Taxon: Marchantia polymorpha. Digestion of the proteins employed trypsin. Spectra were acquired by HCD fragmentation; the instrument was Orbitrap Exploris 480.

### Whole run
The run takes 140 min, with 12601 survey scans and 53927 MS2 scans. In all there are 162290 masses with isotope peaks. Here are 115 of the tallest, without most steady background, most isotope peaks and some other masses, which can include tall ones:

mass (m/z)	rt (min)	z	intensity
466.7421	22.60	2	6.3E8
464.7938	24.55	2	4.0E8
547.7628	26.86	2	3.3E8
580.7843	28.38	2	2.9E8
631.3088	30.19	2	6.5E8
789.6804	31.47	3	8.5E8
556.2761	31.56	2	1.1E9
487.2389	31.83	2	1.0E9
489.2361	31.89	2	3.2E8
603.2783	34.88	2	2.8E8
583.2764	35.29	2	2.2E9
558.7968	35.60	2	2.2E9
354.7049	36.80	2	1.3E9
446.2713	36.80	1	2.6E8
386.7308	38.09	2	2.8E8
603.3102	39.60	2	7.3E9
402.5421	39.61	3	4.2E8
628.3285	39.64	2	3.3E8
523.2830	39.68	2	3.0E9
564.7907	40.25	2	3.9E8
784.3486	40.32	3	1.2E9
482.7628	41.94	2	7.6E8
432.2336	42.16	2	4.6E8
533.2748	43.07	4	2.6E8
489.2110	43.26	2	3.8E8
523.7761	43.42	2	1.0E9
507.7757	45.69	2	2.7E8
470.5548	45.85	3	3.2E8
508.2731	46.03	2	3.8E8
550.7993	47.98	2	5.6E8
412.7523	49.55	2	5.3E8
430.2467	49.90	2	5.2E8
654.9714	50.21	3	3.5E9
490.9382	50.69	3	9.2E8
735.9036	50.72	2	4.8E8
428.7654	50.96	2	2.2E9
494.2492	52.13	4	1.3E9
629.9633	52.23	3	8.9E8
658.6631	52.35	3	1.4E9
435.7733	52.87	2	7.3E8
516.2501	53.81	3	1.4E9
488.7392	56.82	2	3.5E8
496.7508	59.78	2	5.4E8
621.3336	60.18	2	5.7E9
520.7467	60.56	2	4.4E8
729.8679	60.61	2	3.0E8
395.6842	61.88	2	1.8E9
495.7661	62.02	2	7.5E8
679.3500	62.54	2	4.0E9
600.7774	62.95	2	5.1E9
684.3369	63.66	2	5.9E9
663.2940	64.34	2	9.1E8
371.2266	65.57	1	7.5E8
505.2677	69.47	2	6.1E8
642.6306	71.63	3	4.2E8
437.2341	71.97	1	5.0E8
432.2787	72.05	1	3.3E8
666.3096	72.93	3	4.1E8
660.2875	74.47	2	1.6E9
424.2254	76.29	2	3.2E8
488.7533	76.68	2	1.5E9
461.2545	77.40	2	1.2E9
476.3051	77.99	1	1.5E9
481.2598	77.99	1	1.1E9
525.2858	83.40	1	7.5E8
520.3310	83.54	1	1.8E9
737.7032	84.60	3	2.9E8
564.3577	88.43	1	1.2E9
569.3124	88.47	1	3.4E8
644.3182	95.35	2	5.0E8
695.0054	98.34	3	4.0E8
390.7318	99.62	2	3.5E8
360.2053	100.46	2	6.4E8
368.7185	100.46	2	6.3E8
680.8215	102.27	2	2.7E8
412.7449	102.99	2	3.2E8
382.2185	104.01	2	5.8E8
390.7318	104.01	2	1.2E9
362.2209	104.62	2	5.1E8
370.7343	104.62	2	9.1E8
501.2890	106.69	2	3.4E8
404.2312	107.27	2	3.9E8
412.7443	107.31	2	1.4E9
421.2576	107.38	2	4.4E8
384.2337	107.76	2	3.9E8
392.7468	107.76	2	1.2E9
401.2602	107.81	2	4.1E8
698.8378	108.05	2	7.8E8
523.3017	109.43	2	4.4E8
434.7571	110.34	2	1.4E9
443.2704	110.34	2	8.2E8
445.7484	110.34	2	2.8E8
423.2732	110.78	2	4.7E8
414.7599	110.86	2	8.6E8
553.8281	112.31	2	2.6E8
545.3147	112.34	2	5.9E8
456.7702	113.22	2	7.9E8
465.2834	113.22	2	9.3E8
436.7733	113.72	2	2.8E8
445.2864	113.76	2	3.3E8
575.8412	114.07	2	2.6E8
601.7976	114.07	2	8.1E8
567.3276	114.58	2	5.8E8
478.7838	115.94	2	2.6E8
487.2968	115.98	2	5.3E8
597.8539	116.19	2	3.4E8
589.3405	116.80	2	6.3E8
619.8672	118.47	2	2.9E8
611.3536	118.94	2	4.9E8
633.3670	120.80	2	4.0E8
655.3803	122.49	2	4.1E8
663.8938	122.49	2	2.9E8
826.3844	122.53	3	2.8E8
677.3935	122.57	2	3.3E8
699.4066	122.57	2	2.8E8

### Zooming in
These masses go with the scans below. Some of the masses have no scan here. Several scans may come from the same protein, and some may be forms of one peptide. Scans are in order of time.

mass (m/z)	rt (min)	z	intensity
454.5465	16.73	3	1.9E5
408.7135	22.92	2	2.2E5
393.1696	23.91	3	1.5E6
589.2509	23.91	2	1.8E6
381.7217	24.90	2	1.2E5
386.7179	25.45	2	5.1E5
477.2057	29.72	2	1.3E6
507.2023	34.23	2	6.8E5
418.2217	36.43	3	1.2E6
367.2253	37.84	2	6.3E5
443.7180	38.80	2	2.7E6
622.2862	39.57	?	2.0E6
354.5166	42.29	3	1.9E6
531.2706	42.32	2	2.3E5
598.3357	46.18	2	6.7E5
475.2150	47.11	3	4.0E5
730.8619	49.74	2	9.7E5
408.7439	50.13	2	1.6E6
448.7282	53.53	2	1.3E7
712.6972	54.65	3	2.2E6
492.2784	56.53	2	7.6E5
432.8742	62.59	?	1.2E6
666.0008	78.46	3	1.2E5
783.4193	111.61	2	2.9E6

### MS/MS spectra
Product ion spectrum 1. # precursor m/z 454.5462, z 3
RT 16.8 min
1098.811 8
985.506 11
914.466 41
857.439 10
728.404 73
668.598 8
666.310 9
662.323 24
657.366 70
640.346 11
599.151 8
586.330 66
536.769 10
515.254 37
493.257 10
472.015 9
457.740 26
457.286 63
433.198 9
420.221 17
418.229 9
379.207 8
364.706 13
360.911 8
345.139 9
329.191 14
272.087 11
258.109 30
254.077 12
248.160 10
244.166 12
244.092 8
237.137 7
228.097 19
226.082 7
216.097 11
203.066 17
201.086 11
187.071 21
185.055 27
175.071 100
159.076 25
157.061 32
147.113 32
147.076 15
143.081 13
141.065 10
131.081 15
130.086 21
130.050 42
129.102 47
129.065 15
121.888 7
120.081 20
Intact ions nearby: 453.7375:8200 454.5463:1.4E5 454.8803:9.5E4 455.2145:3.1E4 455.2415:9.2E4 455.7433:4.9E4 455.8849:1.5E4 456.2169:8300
ID: DSSSAGEAAEGRPK
Conf.: 99%
Fragment assignments: 129.065 is int(AG), 129.102 is y1-H2O, 130.086 is y1-NH3, 131.081 is int(SA-CO), 141.065 is int(SA-H2O), 143.081 is int(AA), 147.113 is y1, 159.076 is int(SA), 175.071 is a2, 185.055 is b2-H2O, 187.071 is int(GE), 201.086 is int(EA), 203.066 is b2, 216.097 is int(SAG), 244.166 is y2, 258.109 is int(AGE), 272.087 is b3-H2O, 329.191 is y6(2+), 345.139 is int(SAGE), 364.706 is y7(2+), 420.221 is y8-H2O(2+), 457.286 is y4, 457.740 is y9(2+), 493.257 is y10(2+), 536.769 is y11(2+), 586.330 is y5, 640.346 is y6-NH3, 657.366 is y6, 728.404 is y7, 857.439 is y8, 914.466 is y9, 985.506 is y10

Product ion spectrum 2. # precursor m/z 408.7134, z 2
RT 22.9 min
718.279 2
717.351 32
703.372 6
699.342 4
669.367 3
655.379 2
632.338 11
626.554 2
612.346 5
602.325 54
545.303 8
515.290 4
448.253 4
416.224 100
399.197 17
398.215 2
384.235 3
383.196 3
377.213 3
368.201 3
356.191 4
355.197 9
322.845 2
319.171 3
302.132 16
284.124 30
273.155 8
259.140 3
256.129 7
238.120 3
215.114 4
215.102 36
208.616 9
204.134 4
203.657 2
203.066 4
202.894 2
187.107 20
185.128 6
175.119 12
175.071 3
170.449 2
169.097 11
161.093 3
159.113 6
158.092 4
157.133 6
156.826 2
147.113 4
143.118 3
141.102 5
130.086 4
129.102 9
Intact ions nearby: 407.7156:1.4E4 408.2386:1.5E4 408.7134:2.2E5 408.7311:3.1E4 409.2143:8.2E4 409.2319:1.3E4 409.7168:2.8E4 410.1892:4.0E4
ID: VDSVPSGR
Conf.: 99%
Fragment assignments: 158.092 is y1-NH3, 175.071 is int(DS-CO), 175.119 is y1, 187.107 is a2, 203.066 is int(DS), 208.616 is y4(2+), 215.102 is b2, 215.114 is y2-NH3, 284.124 is b3-H2O, 302.132 is b3, 319.171 is y3, 398.215 is y4-H2O, 399.197 is y4-NH3, 416.224 is y4, 515.290 is y5, 602.325 is y6, 699.342 is y7-H2O, 717.351 is y7

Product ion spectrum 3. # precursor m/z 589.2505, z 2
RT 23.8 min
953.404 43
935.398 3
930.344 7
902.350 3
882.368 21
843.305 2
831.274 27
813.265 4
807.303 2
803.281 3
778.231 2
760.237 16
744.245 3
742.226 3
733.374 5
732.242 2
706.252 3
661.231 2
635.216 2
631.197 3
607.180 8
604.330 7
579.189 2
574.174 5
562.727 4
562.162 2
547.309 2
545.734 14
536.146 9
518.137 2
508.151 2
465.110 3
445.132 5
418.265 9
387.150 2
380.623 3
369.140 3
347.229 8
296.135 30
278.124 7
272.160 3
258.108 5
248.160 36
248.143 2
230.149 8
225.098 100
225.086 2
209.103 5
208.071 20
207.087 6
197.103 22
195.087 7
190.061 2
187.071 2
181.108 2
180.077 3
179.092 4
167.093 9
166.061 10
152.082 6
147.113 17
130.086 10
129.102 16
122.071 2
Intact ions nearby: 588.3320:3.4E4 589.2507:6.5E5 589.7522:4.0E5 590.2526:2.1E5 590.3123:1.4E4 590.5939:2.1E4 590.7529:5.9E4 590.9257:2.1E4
ID: SHAC[Methylthio]EGEAVTK
Conf.: 99%
Fragment assignments: 129.102 is y1-H2O, 130.086 is y1-NH3, 147.113 is y1, 181.108 is int(HA-CO), 187.071 is int(EG), 197.103 is a2, 207.087 is b2-H2O, 209.103 is int(HA), 225.098 is b2, 230.149 is y2-H2O, 248.160 is y2, 258.108 is int(GEA), 272.160 is int(AVT), 278.124 is b3-H2O, 296.135 is b3, 347.229 is y3, 380.623 is b7(2+), 387.150 is int(EGEA), 418.265 is y4, 445.132 is b4, 465.110 is int(C[Methylthio]EGE), 545.734 is y10(2+), 547.309 is y5, 574.174 is b5, 604.330 is y6, 631.197 is b6, 732.242 is a7, 733.374 is y7, 742.226 is b7-H2O, 760.237 is b7, 803.281 is a8, 813.265 is b8-H2O, 831.274 is b8, 882.368 is y8, 902.350 is a9, 930.344 is b9, 935.398 is y9-H2O, 953.404 is y9

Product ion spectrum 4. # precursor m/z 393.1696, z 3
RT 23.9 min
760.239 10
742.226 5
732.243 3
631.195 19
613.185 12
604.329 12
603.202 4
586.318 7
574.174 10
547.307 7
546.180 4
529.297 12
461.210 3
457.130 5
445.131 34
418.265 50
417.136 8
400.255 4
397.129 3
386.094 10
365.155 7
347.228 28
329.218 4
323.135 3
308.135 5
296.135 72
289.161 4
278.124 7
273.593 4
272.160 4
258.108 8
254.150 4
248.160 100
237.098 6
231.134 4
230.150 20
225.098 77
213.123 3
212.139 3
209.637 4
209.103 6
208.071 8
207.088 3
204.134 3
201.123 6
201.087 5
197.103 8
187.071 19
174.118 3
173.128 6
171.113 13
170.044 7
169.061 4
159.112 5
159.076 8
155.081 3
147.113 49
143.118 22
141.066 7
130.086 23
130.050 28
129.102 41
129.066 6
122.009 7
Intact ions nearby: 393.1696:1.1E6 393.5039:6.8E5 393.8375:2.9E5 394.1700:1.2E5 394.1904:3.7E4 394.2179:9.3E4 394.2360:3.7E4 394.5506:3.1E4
Same neutral mass as scan 3, at another charge and at about the same time. Shared peaks include that scan's b6, b7, y1, y2, y3, y4, y5 and y6.
ID: SHAC[Methylthio]EGEAVTK
Conf.: 99%
Fragment assignments: 129.102 is y1-H2O, 130.086 is y1-NH3, 143.118 is int(AV-CO), 147.113 is y1, 159.076 is int(EG-CO), 169.061 is int(EG-H2O), 171.113 is int(AV), 174.118 is y3(2+), 187.071 is int(EG), 197.103 is a2, 201.087 is int(EA), 201.123 is y4-NH3(2+), 207.088 is b2-H2O, 209.103 is int(HA), 209.637 is y4(2+), 225.098 is b2, 230.150 is y2-H2O, 231.134 is y2-NH3, 248.160 is y2, 254.150 is int(AVT-H2O), 258.108 is int(GEA), 272.160 is int(AVT), 278.124 is b3-H2O, 296.135 is b3, 329.218 is y3-H2O, 347.228 is y3, 400.255 is y4-H2O, 417.136 is a4, 418.265 is y4, 445.131 is b4, 529.297 is y5-H2O, 546.180 is a5, 547.307 is y5, 574.174 is b5, 586.318 is y6-H2O, 603.202 is a6, 604.329 is y6, 613.185 is b6-H2O, 631.195 is b6, 732.243 is a7, 742.226 is b7-H2O, 760.239 is b7

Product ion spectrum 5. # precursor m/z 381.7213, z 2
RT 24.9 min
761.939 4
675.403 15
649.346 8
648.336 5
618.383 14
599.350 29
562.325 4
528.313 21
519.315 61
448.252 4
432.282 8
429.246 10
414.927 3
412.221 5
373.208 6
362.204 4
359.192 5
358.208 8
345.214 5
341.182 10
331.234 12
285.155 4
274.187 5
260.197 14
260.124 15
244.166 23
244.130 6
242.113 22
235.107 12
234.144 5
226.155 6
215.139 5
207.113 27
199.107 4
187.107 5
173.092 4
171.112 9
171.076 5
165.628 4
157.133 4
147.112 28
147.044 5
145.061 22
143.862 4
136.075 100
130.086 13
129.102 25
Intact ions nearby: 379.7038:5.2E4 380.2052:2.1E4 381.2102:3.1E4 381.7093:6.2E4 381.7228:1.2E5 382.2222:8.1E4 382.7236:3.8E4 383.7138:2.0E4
ID: SGVSTAIK
Conf.: 99%
Fragment assignments: 129.102 is y1-H2O, 130.086 is y1-NH3, 145.061 is b2, 147.112 is y1, 242.113 is int(STA-H2O), 244.130 is b3, 260.124 is int(STA), 260.197 is y2, 331.234 is y3, 359.192 is int(VSTA), 373.208 is parent-NH3(2+), 432.282 is y4, 519.315 is y5, 618.383 is y6, 675.403 is y7

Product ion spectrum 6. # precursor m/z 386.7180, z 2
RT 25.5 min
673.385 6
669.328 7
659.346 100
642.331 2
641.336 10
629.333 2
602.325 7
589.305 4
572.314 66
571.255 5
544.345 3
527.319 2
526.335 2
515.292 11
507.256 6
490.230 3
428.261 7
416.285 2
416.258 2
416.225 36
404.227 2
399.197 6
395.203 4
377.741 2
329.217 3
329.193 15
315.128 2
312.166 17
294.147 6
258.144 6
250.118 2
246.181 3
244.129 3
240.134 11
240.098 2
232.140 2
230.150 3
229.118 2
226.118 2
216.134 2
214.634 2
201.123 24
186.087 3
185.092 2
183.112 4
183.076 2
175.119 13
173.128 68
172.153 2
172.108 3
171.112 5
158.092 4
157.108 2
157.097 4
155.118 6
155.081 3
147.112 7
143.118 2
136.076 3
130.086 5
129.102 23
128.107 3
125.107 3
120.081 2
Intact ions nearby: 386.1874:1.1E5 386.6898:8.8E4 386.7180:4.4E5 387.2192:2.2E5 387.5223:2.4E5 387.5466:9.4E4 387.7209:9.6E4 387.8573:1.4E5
ID: LSGVSPGR
Conf.: 99%
Fragment assignments: 129.102 is int(GV-CO), 155.081 is int(PG), 157.097 is int(GV), 157.108 is y1-H2O, 158.092 is y1-NH3, 173.128 is a2, 175.119 is y1, 183.112 is b2-H2O, 185.092 is int(SP), 201.123 is b2, 226.118 is int(SGV-H2O), 230.150 is a3, 232.140 is y2, 240.134 is b3-H2O, 244.129 is int(SGV), 258.144 is b3, 312.166 is y3-NH3, 329.193 is y3, 399.197 is y4-NH3, 416.225 is y4, 515.292 is y5, 572.314 is y6, 641.336 is y7-H2O, 659.346 is y7

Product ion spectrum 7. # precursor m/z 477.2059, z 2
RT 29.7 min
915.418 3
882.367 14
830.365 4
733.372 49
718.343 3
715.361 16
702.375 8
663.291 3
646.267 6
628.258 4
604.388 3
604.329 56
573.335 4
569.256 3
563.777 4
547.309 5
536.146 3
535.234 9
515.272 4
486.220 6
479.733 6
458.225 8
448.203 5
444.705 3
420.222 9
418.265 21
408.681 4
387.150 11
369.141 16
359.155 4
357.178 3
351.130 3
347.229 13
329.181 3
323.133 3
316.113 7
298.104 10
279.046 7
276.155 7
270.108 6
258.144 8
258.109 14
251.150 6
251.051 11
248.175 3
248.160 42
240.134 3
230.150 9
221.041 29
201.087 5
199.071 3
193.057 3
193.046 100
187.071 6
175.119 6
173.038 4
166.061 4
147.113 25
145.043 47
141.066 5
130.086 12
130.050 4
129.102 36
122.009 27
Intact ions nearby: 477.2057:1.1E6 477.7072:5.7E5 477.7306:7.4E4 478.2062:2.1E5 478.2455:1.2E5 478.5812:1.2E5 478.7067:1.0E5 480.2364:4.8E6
Against scan 3, the neutral mass is about 224.09 Da lighter. Recurring here: that scan's y1, y2, y3, y4, y5, y6, y7 and y8. Moved by the same mass: scan 3's b4 to 221.041 (b2 here), b7 to 536.146 (b5 here).
ID: AC[Methylthio]EGEAVTK
Conf.: 99%
Fragment assignments: 129.102 is y1-H2O, 130.086 is y1-NH3, 147.113 is y1, 187.071 is int(EG), 193.046 is a2, 201.087 is int(EA), 221.041 is b2, 230.150 is y2-H2O, 248.160 is y2, 251.051 is int(C[Methylthio]E-CO), 258.109 is int(GEA), 279.046 is int(C[Methylthio]E), 298.104 is int(EGE-H2O), 316.113 is int(EGE), 347.229 is y3, 357.178 is int(GEAV), 387.150 is int(EGEA), 418.265 is y4, 536.146 is b5, 547.309 is y5, 604.329 is y6, 715.361 is y7-H2O, 733.372 is y7, 882.367 is y8

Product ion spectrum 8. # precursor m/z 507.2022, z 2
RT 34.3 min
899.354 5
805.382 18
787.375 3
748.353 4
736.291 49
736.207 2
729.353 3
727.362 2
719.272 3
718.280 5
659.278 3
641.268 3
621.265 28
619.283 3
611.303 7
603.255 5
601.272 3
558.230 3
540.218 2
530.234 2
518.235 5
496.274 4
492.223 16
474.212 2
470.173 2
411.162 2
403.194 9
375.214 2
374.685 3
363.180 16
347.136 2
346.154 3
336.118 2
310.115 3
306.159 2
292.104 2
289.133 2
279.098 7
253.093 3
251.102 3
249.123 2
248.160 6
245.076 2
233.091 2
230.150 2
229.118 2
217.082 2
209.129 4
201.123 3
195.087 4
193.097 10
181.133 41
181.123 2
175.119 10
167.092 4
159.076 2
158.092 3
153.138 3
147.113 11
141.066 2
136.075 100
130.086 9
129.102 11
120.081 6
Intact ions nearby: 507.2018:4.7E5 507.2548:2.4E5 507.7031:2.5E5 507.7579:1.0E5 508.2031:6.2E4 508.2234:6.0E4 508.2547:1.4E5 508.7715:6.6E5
ID: GGYDEEGMR
Conf.: 99%
Fragment assignments: 136.075 is Y immonium, 158.092 is y1-NH3, 175.119 is y1, 217.082 is int(DE-CO), 245.076 is int(DE), 251.102 is int(YD-CO), 279.098 is int(YD), 289.133 is y2-NH3, 306.159 is y2, 336.118 is int(GYD), 346.154 is y3-NH3, 363.180 is y3, 470.173 is y8-NH3(2+), 474.212 is y4-H2O, 492.223 is y4, 603.255 is y5-H2O, 621.265 is y5, 718.280 is y6-H2O, 719.272 is y6-NH3, 736.291 is y6, 899.354 is y7

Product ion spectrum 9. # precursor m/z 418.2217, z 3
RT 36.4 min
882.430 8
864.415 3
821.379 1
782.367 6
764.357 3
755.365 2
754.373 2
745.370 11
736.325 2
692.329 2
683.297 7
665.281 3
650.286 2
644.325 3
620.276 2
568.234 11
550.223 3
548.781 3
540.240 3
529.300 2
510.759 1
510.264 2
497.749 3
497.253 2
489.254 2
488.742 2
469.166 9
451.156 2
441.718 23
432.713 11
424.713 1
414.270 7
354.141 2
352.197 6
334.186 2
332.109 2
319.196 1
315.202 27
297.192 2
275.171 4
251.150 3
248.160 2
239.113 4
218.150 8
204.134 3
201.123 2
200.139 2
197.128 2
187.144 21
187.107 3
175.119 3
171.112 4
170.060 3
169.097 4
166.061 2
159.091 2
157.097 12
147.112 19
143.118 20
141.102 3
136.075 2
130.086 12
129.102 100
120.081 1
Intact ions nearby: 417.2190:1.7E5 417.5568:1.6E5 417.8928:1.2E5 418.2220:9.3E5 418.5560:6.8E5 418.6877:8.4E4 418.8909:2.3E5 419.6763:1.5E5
ID: GVTIHTDDVPAK
Conf.: 99%
Fragment assignments: 129.102 is a2, 130.086 is y1-NH3, 141.102 is int(PA-CO), 147.112 is y1, 157.097 is b2, 169.097 is int(PA), 197.128 is int(VP), 200.139 is y2-H2O, 201.123 is y2-NH3, 218.150 is y2, 239.113 is int(HT), 251.150 is int(IH), 297.192 is y3-H2O, 315.202 is y3, 332.109 is int(TDD), 334.186 is int(TIH-H2O), 352.197 is int(TIH), 354.141 is int(HTD), 414.270 is y4, 432.713 is y8-H2O(2+), 441.718 is y8(2+), 469.166 is int(HTDD), 489.254 is y9-H2O(2+), 529.300 is y5, 548.781 is y10(2+), 644.325 is y6, 745.370 is y7, 821.379 is b8-H2O, 864.415 is y8-H2O, 882.430 is y8

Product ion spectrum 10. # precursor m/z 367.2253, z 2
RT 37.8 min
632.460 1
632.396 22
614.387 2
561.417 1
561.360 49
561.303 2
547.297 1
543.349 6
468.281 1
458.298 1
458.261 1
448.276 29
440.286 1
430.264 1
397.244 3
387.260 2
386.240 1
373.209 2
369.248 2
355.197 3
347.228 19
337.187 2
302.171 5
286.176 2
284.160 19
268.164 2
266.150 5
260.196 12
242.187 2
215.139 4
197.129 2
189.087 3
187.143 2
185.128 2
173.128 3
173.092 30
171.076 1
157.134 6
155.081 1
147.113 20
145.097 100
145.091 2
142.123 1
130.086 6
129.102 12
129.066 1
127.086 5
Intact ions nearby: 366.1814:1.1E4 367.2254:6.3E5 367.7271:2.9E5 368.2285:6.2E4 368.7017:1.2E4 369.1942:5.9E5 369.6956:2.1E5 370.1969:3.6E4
ID: TALTSLK
Conf.: 99%
Fragment assignments: 129.102 is y1-H2O, 130.086 is y1-NH3, 145.097 is a2, 147.113 is y1, 155.081 is b2-H2O, 157.134 is int(AL-CO), 171.076 is int(TS-H2O), 173.092 is b2, 185.128 is int(AL), 187.143 is int(LT-CO), 189.087 is int(TS), 197.129 is int(LT-H2O), 215.139 is int(LT), 242.187 is y2-H2O, 260.196 is y2, 268.164 is b3-H2O, 284.160 is int(LTS-H2O), 286.176 is b3, 302.171 is int(LTS), 347.228 is y3, 373.209 is int(ALTS), 430.264 is y4-H2O, 448.276 is y4, 543.349 is y5-H2O, 561.360 is y5, 614.387 is y6-H2O, 632.396 is y6

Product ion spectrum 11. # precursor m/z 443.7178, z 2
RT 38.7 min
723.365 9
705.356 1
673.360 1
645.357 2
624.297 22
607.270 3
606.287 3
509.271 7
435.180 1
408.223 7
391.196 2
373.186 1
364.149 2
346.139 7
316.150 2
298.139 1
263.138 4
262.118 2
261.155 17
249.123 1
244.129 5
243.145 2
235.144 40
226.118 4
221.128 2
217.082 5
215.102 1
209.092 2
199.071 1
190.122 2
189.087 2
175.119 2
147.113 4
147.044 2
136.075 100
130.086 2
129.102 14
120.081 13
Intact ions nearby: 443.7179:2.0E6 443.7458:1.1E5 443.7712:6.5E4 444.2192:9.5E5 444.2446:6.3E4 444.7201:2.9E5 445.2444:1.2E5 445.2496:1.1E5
ID: YVDTFNK
Conf.: 98%
Fragment assignments: 120.081 is F immonium, 129.102 is y1-H2O, 130.086 is y1-NH3, 136.075 is Y immonium, 147.113 is y1, 189.087 is int(DT-CO), 199.071 is int(DT-H2O), 215.102 is int(VD), 217.082 is int(DT), 221.128 is int(TF-CO), 235.144 is a2, 243.145 is y2-H2O, 244.129 is y2-NH3, 249.123 is int(TF), 261.155 is y2, 262.118 is int(FN), 263.138 is b2, 298.139 is int(VDT-H2O), 316.150 is int(VDT), 346.139 is int(DTF-H2O), 364.149 is int(DTF), 391.196 is y3-NH3, 408.223 is y3, 509.271 is y4, 606.287 is y5-H2O, 607.270 is y5-NH3, 624.297 is y5, 705.356 is y6-H2O, 723.365 is y6

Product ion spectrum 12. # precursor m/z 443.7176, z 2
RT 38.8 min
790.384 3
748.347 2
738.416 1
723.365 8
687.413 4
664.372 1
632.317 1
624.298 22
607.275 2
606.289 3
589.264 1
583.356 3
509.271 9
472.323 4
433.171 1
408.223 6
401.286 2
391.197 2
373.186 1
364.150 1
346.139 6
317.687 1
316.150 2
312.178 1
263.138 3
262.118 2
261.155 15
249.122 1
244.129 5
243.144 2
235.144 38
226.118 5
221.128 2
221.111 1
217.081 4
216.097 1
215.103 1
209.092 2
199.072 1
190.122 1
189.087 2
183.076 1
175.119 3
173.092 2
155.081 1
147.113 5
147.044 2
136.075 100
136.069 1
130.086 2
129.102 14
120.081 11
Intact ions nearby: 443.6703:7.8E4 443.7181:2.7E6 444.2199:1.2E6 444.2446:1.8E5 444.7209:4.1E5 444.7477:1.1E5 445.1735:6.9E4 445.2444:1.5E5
The same precursor as scan 11 and at about the same time. Shared peaks include that scan's b2, y1, y2, y3, y4, y5 and y6.
ID: YVDTFNK
Conf.: 98%
Fragment assignments: 120.081 is F immonium, 129.102 is y1-H2O, 130.086 is y1-NH3, 136.075 is Y immonium, 147.113 is y1, 189.087 is int(DT-CO), 199.072 is int(DT-H2O), 215.103 is int(VD), 217.081 is int(DT), 221.128 is int(TF-CO), 235.144 is a2, 243.144 is y2-H2O, 244.129 is y2-NH3, 249.122 is int(TF), 261.155 is y2, 262.118 is int(FN), 263.138 is b2, 316.150 is int(VDT), 346.139 is int(DTF-H2O), 364.150 is int(DTF), 391.197 is y3-NH3, 408.223 is y3, 509.271 is y4, 606.289 is y5-H2O, 607.275 is y5-NH3, 624.298 is y5, 723.365 is y6

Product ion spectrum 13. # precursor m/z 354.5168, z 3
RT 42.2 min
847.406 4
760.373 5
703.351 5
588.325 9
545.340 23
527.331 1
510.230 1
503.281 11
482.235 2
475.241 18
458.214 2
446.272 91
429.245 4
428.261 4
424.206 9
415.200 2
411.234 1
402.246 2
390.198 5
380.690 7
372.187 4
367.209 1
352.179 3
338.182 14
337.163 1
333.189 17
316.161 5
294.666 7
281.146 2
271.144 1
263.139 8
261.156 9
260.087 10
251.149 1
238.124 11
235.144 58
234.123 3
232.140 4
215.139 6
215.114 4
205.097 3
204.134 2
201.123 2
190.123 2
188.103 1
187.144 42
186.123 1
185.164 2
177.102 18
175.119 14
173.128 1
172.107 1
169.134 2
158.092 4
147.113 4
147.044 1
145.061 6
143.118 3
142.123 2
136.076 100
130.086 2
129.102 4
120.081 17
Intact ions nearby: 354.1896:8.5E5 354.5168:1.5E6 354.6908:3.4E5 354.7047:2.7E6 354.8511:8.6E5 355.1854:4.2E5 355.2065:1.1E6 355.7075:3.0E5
ID: TLSGDLHYR
Conf.: 99%
Fragment assignments: 136.076 is Y immonium, 145.061 is int(SG), 158.092 is y1-NH3, 173.128 is int(LS-CO), 175.119 is y1, 187.144 is a2, 201.123 is int(LS), 215.139 is b2, 238.124 is y3(2+), 251.149 is int(LH), 260.087 is int(SGD), 294.666 is y4(2+), 338.182 is y2, 352.179 is y5(2+), 380.690 is y6(2+), 415.200 is y7-H2O(2+), 424.206 is y7(2+), 458.214 is y3-NH3, 475.241 is y3, 588.325 is y4, 703.351 is y5, 760.373 is y6, 847.406 is y7

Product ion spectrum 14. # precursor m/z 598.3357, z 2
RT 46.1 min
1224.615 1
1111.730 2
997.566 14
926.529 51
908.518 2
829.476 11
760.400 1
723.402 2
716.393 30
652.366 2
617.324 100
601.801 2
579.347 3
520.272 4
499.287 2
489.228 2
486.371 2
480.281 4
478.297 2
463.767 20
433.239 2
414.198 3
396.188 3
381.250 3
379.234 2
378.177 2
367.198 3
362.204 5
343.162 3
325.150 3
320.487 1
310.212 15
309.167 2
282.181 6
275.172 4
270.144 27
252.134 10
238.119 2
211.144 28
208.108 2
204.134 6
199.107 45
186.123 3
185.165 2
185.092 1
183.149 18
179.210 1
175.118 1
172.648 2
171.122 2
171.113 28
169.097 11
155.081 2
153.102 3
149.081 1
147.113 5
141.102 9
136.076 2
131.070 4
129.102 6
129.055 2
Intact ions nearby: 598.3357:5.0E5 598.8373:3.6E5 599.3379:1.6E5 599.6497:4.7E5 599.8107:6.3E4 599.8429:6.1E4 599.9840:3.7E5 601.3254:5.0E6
ID: TPAPIVPSASAGK
Conf.: 99%
Fragment assignments: 129.102 is y1-H2O, 141.102 is int(PA-CO), 147.113 is y1, 169.097 is int(PA), 171.113 is a2, 183.149 is int(PI-CO), 185.092 is int(PS), 186.123 is y2-H2O, 199.107 is b2, 204.134 is y2, 211.144 is int(PI), 252.134 is b3-H2O, 270.144 is b3, 275.172 is y3, 282.181 is int(API), 309.167 is y7(2+), 310.212 is int(PIV), 343.162 is int(PSAS), 362.204 is y4, 367.198 is b4, 379.234 is int(PAPI), 381.250 is int(APIV), 414.198 is int(PSASA), 433.239 is y5, 463.767 is y10(2+), 480.281 is b5, 499.287 is y11(2+), 520.272 is y6, 579.347 is b6, 617.324 is y7, 716.393 is y8, 829.476 is y9, 908.518 is y10-H2O, 926.529 is y10, 997.566 is y11

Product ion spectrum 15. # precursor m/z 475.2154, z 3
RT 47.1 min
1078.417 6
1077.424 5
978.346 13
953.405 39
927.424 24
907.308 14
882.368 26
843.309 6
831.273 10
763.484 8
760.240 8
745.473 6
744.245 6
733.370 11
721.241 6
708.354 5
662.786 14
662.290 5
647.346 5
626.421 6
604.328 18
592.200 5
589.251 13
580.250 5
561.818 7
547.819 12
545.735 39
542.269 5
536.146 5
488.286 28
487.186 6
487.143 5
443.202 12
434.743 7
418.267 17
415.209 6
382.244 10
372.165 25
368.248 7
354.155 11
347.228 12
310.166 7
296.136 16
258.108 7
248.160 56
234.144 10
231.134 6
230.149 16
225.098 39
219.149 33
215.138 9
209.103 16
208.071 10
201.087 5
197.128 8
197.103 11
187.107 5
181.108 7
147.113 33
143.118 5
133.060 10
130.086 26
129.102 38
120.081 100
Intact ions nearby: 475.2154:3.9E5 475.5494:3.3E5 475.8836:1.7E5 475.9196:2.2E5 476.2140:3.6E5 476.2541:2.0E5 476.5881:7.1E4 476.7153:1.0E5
Compared with scan 4, the neutral mass is about 246.14 Da heavier. The peaks in common include scan 4's y1, y2, y3, y4 and y6. Shifted by that mass: scan 4's b3 to 542.269 (b5 here).
ID: VFSHAC[Methylthio]EGEAVTK
Conf.: 99%
Fragment assignments: 120.081 is F immonium, 129.102 is y1-H2O, 130.086 is y1-NH3, 147.113 is y1, 181.108 is int(HA-CO), 197.103 is int(SH-CO), 201.087 is int(EA), 209.103 is int(HA), 219.149 is a2, 225.098 is int(SH), 230.149 is y2-H2O, 231.134 is y2-NH3, 248.160 is y2, 258.108 is int(GEA), 296.136 is int(SHA), 347.228 is y3, 354.155 is int(FSH-H2O), 372.165 is int(FSH), 418.267 is y4, 443.202 is int(FSHA), 487.143 is int(HAC[Methylthio]E), 542.269 is b5, 545.735 is y10(2+), 580.250 is y11-H2O(2+), 589.251 is y11(2+), 604.328 is y6, 662.786 is y12(2+), 733.370 is y7, 882.368 is y8, 953.405 is y9

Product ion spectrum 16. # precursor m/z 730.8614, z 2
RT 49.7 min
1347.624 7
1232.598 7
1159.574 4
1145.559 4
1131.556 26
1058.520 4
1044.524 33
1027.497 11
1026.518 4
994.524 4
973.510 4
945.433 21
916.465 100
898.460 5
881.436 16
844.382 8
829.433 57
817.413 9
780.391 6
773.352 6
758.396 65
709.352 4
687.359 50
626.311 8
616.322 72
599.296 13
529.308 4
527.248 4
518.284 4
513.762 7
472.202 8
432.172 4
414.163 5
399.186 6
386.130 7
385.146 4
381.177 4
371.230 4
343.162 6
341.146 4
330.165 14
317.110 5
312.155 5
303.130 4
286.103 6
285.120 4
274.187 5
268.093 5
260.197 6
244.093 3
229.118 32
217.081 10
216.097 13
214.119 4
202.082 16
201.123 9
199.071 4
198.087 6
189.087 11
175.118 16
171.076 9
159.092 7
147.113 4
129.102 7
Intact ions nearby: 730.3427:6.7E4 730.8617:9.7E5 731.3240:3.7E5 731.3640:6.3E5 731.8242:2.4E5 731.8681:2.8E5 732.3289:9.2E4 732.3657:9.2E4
ID: IDTSQSAAAPNMVR
Conf.: 99%
Fragment assignments: 171.076 is int(TS-H2O), 175.118 is y1, 189.087 is int(TS), 198.087 is int(SQ-H2O), 199.071 is int(DT-H2O), 201.123 is a2, 214.119 is int(AAA), 216.097 is int(SQ), 217.081 is int(DT), 229.118 is b2, 274.187 is y2, 285.120 is int(SQS-H2O), 303.130 is int(SQS), 312.155 is b3-H2O, 330.165 is b3, 399.186 is b4-H2O, 432.172 is int(DTSQ), 513.762 is y10-H2O(2+), 527.248 is b5-H2O, 599.296 is y5-NH3, 616.322 is y5, 687.359 is y6, 758.396 is y7, 829.433 is y8, 898.460 is y9-H2O, 916.465 is y9, 1026.518 is y10-H2O, 1027.497 is y10-NH3, 1044.524 is y10, 1131.556 is y11, 1232.598 is y12, 1347.624 is y13

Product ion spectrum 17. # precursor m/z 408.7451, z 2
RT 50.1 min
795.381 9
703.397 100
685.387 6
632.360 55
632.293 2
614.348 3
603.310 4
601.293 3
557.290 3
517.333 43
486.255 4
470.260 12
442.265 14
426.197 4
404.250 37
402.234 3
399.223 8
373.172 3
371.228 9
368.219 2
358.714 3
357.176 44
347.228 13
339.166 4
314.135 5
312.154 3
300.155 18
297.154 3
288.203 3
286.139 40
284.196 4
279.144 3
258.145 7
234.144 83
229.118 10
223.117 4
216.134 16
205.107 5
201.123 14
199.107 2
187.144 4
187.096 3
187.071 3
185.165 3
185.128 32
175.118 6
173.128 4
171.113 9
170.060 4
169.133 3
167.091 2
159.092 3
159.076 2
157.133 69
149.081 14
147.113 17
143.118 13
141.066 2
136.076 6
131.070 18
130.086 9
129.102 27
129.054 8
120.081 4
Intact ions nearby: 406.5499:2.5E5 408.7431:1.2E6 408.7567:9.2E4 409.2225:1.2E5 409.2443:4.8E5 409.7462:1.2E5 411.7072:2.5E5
ID: IADLGISK
Conf.: 99%
Fragment assignments: 129.102 is y1-H2O, 130.086 is y1-NH3, 143.118 is int(LG-CO), 147.113 is y1, 157.133 is a2, 159.076 is int(AD-CO), 171.113 is int(LG), 173.128 is int(IS-CO), 185.128 is b2, 187.071 is int(AD), 201.123 is int(IS), 216.134 is y2-H2O, 229.118 is int(DL), 234.144 is y2, 258.145 is int(GIS), 284.196 is int(LGI), 286.139 is int(DLG), 300.155 is b3, 347.228 is y3, 357.176 is int(ADLG), 371.228 is int(LGIS), 399.223 is int(DLGI), 404.250 is y4, 442.265 is a5, 470.260 is b5, 517.333 is y5, 614.348 is y6-H2O, 632.360 is y6, 685.387 is y7-H2O, 703.397 is y7

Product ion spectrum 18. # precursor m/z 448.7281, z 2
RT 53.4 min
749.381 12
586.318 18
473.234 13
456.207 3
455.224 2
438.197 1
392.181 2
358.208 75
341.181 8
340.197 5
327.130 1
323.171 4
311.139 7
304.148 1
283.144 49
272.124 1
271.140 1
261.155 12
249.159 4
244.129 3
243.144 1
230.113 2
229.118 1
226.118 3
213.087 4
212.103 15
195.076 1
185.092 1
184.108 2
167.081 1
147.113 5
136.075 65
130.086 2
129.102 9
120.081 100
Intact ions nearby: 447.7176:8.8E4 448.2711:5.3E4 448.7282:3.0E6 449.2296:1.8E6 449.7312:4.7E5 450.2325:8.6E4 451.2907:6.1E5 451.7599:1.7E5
ID: FYIDPNK
Conf.: 99%
Fragment assignments: 120.081 is F immonium, 129.102 is y1-H2O, 130.086 is y1-NH3, 136.075 is Y immonium, 147.113 is y1, 184.108 is int(PN-CO), 185.092 is int(DP-CO), 212.103 is int(PN), 213.087 is int(DP), 229.118 is int(ID), 243.144 is y2-H2O, 244.129 is y2-NH3, 261.155 is y2, 283.144 is a2, 311.139 is b2, 327.130 is int(DPN), 340.197 is y3-H2O, 341.181 is y3-NH3, 358.208 is y3, 392.181 is int(YID), 455.224 is y4-H2O, 456.207 is y4-NH3, 473.234 is y4, 586.318 is y5, 749.381 is y6

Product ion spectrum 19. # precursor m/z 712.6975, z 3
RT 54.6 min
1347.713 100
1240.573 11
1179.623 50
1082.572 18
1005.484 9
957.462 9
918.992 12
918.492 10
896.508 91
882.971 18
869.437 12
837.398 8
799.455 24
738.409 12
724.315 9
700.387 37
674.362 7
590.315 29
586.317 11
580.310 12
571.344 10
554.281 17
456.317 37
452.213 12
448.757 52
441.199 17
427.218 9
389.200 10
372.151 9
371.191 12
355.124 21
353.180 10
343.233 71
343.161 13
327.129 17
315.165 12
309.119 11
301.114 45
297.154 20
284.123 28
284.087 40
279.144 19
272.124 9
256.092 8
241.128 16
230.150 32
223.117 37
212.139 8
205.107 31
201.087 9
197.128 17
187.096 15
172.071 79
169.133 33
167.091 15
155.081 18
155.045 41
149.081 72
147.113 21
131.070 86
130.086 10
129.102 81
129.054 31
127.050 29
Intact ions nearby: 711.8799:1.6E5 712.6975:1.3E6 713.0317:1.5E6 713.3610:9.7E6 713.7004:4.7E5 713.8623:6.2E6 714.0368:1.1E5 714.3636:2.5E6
ID: GNEASTTKPAPGEPVEDLPVK
Conf.: 99%
Fragment assignments: 129.102 is y1-H2O, 130.086 is y1-NH3, 147.113 is y1, 155.045 is b2-NH3, 155.081 is int(PG), 169.133 is int(PV-CO), 172.071 is b2, 197.128 is int(PV), 201.087 is int(EA), 212.139 is int(TK-H2O), 230.150 is int(TK), 284.087 is b3-NH3, 284.123 is int(PGE), 301.114 is b3, 343.233 is y3, 355.124 is b4-NH3, 372.151 is b4, 441.199 is int(PVED), 448.757 is y8(2+), 452.213 is int(PAPGE), 456.317 is y4, 554.281 is int(PVEDL), 571.344 is y5, 590.315 is y11(2+), 674.362 is y13(2+), 700.387 is y6, 738.409 is y14(2+), 799.455 is y7, 882.971 is y17(2+), 896.508 is y8, 918.492 is y18(2+), 918.992 is y18(2+) M+1, 957.462 is b10, 1082.572 is y10, 1179.623 is y11, 1240.573 is b13, 1347.713 is y13

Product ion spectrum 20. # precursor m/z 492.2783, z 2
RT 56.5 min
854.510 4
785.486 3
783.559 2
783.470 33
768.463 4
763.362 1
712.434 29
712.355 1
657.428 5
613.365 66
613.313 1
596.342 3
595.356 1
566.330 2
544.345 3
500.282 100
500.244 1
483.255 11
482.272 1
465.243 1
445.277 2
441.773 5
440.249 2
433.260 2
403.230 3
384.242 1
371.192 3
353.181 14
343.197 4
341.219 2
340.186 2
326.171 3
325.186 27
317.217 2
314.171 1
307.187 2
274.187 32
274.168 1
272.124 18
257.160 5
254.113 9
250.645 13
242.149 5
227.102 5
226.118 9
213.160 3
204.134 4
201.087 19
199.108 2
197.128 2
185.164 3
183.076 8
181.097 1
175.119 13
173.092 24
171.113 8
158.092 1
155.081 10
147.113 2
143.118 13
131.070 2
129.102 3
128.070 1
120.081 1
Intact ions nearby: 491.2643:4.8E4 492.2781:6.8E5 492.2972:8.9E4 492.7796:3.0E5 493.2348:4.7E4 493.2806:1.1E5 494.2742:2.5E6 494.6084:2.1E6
ID: EAAVLPEVR
Conf.: 99%
Fragment assignments: 143.118 is int(AV-CO), 158.092 is y1-NH3, 171.113 is int(AV), 173.092 is a2, 175.119 is y1, 183.076 is b2-H2O, 185.164 is int(VL-CO), 199.108 is int(PE-CO), 201.087 is b2, 213.160 is int(VL), 227.102 is int(PE), 242.149 is int(AAV), 250.645 is y4(2+), 254.113 is b3-H2O, 257.160 is y2-NH3, 272.124 is b3, 274.187 is y2, 307.187 is y5(2+), 326.171 is int(PEV), 340.186 is int(LPE), 343.197 is a4, 353.181 is b4-H2O, 371.192 is b4, 403.230 is y3, 482.272 is y4-H2O, 483.255 is y4-NH3, 500.282 is y4, 595.356 is y5-H2O, 596.342 is y5-NH3, 613.365 is y5, 712.434 is y6, 783.470 is y7, 854.510 is y8

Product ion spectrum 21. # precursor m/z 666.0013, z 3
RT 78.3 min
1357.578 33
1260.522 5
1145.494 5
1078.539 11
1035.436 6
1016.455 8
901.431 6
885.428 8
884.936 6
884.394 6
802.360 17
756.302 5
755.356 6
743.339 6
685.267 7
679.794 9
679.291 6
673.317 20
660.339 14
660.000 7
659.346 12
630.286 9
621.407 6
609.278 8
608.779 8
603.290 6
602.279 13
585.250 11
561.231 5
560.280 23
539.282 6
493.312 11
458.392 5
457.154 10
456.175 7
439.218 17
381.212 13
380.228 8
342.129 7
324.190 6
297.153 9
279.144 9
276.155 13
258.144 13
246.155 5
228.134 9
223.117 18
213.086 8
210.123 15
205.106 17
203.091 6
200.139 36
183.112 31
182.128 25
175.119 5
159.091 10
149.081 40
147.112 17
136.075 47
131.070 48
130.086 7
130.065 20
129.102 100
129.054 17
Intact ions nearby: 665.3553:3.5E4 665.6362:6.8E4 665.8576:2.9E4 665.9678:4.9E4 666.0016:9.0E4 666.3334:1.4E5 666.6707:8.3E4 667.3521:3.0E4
ID: QVLGLKPDEDVEAYYEK
Conf.: 99%
Fragment assignments: 129.102 is y1-H2O, 130.086 is y1-NH3, 136.075 is Y immonium, 147.112 is y1, 200.139 is a2, 210.123 is b2-H2O, 213.086 is int(PD), 228.134 is b2, 258.144 is y2-H2O, 276.155 is y2, 324.190 is b3-NH3, 342.129 is int(PDE), 380.228 is b4-H2O, 381.212 is b4-NH3, 439.218 is y3, 456.175 is int(YYE), 457.154 is int(PDED), 493.312 is b5-H2O, 539.282 is b10-H2O(2+), 585.250 is y4-NH3, 602.279 is y4, 621.407 is b6-H2O, 660.000 is parent-H2O(3+), 660.339 is parent-H2O(3+) M+1, 673.317 is y5, 679.291 is y11(2+), 679.794 is y11(2+) M+1, 685.267 is int(PDEDVE), 743.339 is y12(2+), 802.360 is y6, 884.394 is y7-NH3, 884.936 is y15(2+), 901.431 is y7, 1016.455 is y8, 1078.539 is b10-NH3, 1145.494 is y9, 1260.522 is y10, 1357.578 is y11

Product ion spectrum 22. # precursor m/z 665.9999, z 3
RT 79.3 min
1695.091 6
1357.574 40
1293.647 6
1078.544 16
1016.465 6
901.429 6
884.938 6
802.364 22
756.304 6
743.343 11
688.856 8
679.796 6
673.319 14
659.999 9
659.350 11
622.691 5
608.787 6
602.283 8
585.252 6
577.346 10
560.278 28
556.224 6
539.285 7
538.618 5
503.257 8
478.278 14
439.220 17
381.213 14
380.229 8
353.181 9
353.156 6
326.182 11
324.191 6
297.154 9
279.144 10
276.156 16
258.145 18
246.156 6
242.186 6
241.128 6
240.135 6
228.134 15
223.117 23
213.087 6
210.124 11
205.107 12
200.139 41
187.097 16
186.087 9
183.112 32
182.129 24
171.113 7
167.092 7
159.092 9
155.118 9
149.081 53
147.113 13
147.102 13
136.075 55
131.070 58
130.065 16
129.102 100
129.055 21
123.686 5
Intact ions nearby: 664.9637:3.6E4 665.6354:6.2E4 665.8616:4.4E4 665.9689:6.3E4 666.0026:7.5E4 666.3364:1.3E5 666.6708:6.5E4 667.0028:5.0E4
Same precursor as scan 21. The peaks in common include that scan's y4, y5, y6, y7, y8, y11, y12(2+) and y15(2+).
ID: QVLGLKPDEDVEAYYEK
Conf.: 99%
Fragment assignments: 129.102 is y1-H2O, 136.075 is Y immonium, 147.113 is y1, 200.139 is a2, 210.124 is b2-H2O, 228.134 is b2, 258.145 is y2-H2O, 276.156 is y2, 324.191 is b3-NH3, 380.229 is b4-H2O, 381.213 is b4-NH3, 439.220 is y3, 539.285 is b10-H2O(2+), 556.224 is int(PDEDV), 585.252 is y4-NH3, 602.283 is y4, 659.999 is parent-H2O(3+), 673.319 is y5, 688.856 is b13-H2O(2+), 743.343 is y12(2+), 802.364 is y6, 884.938 is y15(2+), 901.429 is y7, 1016.465 is y8, 1078.544 is b10-NH3, 1357.574 is y11

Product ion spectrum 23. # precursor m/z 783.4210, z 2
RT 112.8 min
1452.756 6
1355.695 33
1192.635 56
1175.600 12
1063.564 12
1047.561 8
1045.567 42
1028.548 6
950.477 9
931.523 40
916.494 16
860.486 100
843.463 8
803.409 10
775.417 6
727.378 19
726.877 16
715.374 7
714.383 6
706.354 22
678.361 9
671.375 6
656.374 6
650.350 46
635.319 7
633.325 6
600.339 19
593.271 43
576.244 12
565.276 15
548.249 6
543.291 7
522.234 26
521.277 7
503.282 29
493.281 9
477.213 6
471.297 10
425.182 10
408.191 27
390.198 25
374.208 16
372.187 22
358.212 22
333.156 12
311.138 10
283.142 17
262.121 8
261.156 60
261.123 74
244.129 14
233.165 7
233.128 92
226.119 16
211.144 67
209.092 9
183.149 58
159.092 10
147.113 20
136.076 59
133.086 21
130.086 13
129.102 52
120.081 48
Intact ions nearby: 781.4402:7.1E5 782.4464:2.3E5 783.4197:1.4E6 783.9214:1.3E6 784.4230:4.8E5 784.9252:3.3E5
ID: IPYFNAPIFLENK
Conf.: 99%
Fragment assignments: 120.081 is F immonium, 129.102 is y1-H2O, 130.086 is y1-NH3, 136.076 is Y immonium, 147.113 is y1, 183.149 is a2, 211.144 is b2, 233.128 is int(PY-CO), 244.129 is y2-NH3, 261.123 is int(PY), 261.156 is y2, 283.142 is int(NAP), 311.138 is int(YF), 333.156 is int(FNA), 358.212 is int(PIF), 372.187 is y3-H2O, 374.208 is b3, 390.198 is y3, 408.191 is int(PYF), 425.182 is int(YFN), 471.297 is int(PIFL), 493.281 is a4, 503.282 is y4, 521.277 is b4, 522.234 is int(PYFN), 593.271 is int(PYFNA), 600.339 is int(PIFLE), 633.325 is y5-NH3, 635.319 is b5, 650.350 is y5, 678.361 is a6, 706.354 is b6, 714.383 is int(PIFLEN), 726.877 is y12(2+), 727.378 is y12(2+) M+1, 775.417 is a7, 803.409 is b7, 843.463 is y7-NH3, 860.486 is y7, 916.494 is b8, 931.523 is y8, 1028.548 is y9-NH3, 1045.567 is y9, 1063.564 is b9, 1175.600 is y10-NH3, 1192.635 is y10, 1355.695 is y11, 1452.756 is y12

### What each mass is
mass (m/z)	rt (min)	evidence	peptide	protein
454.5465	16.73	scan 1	DSSSAGEAAEGRPK	non-specific serine/threonine protein kinase (A0A176W0C2)
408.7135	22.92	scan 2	VDSVPSGR	Protein transport protein sec16 (A0A176W5R0)
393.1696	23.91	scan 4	SHAC[Methylthio]EGEAVTK	H/ACA ribonucleoprotein complex subunit (A0A176VVS4)
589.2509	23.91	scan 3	SHAC[Methylthio]EGEAVTK	H/ACA ribonucleoprotein complex subunit (A0A176VVS4)
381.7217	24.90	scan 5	SGVSTAIK	Protein kinase domain-containing protein (A0A176W6P8)
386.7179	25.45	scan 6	LSGVSPGR	Protein transport protein sec16 (A0A176W5R0)
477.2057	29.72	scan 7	AC[Methylthio]EGEAVTK	H/ACA ribonucleoprotein complex subunit (A0A176VVS4)
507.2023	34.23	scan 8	GGYDEEGMR	Protein kinase domain-containing protein (A0A176W6P8)
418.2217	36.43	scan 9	GVTIHTDDVPAK	Nucleolar complex-associated protein 3 N-terminal domain-containing protein (A0A176W5M6)
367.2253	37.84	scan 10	TALTSLK	non-specific serine/threonine protein kinase (A0A176W0C2)
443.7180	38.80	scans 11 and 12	YVDTFNK	Protein transport protein sec16 (A0A176W5R0)
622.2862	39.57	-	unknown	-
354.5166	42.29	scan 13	TLSGDLHYR	Nucleolar complex-associated protein 3 N-terminal domain-containing protein (A0A176W5M6)
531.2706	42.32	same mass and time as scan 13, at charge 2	TLSGDLHYR	Nucleolar complex-associated protein 3 N-terminal domain-containing protein (A0A176W5M6)
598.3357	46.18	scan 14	TPAPIVPSASAGK	Protein transport protein sec16 (A0A176W5R0)
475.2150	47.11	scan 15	VFSHAC[Methylthio]EGEAVTK	H/ACA ribonucleoprotein complex subunit (A0A176VVS4)
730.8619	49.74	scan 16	IDTSQSAAAPNMVR	Protein transport protein sec16 (A0A176W5R0)
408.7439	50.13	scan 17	IADLGISK	a variant or close relative of Protein kinase domain-containing protein (A0A176W6P8)
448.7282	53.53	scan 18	FYIDPNK	H/ACA ribonucleoprotein complex subunit (A0A176VVS4)
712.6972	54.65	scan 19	GNEASTTKPAPGEPVEDLPVK	Nucleolar complex-associated protein 3 N-terminal domain-containing protein (A0A176W5M6)
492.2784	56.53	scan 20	EAAVLPEVR	Nucleolar complex-associated protein 3 N-terminal domain-containing protein (A0A176W5M6)
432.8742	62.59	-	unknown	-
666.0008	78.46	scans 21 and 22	QVLGLKPDEDVEAYYEK	Nucleolar complex-associated protein 3 N-terminal domain-containing protein (A0A176W5M6)
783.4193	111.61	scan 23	IPYFNAPIFLENK	H/ACA ribonucleoprotein complex subunit (A0A176VVS4)

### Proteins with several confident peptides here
- Scans 1 and 10: 2 peptides of non-specific serine/threonine protein kinase (AXG93_1712s1300, A0A176W0C2). These scans cover residues 457-463 and 891-904 of its 1605 residues.
- Scans 2, 6, 11, 12, 14 and 16: 5 peptides of Protein transport protein sec16 (AXG93_2490s1400, A0A176W5R0). These scans cover residues 1288-1295, 1302-1322, 1469-1475 and 1550-1563 of its 1733 residues.
- Scans 3, 4, 7, 15, 18 and 23: 5 peptides of H/ACA ribonucleoprotein complex subunit (AXG93_2931s1510, A0A176VVS4). These scans cover residues 54-66, 72-84 and 121-127 of its 285 residues.
- Scans 5, 8 and 17: 3 peptides of Protein kinase domain-containing protein (AXG93_2865s1050, A0A176W6P8) or of its close relatives.
- Scans 9, 13, 19, 20, 21 and 22: 5 peptides of Nucleolar complex-associated protein 3 N-terminal domain-containing protein (AXG93_2490s1290, A0A176W5M6). These scans cover residues 77-93, 98-127, 152-163 and 486-494 of its 1140 residues.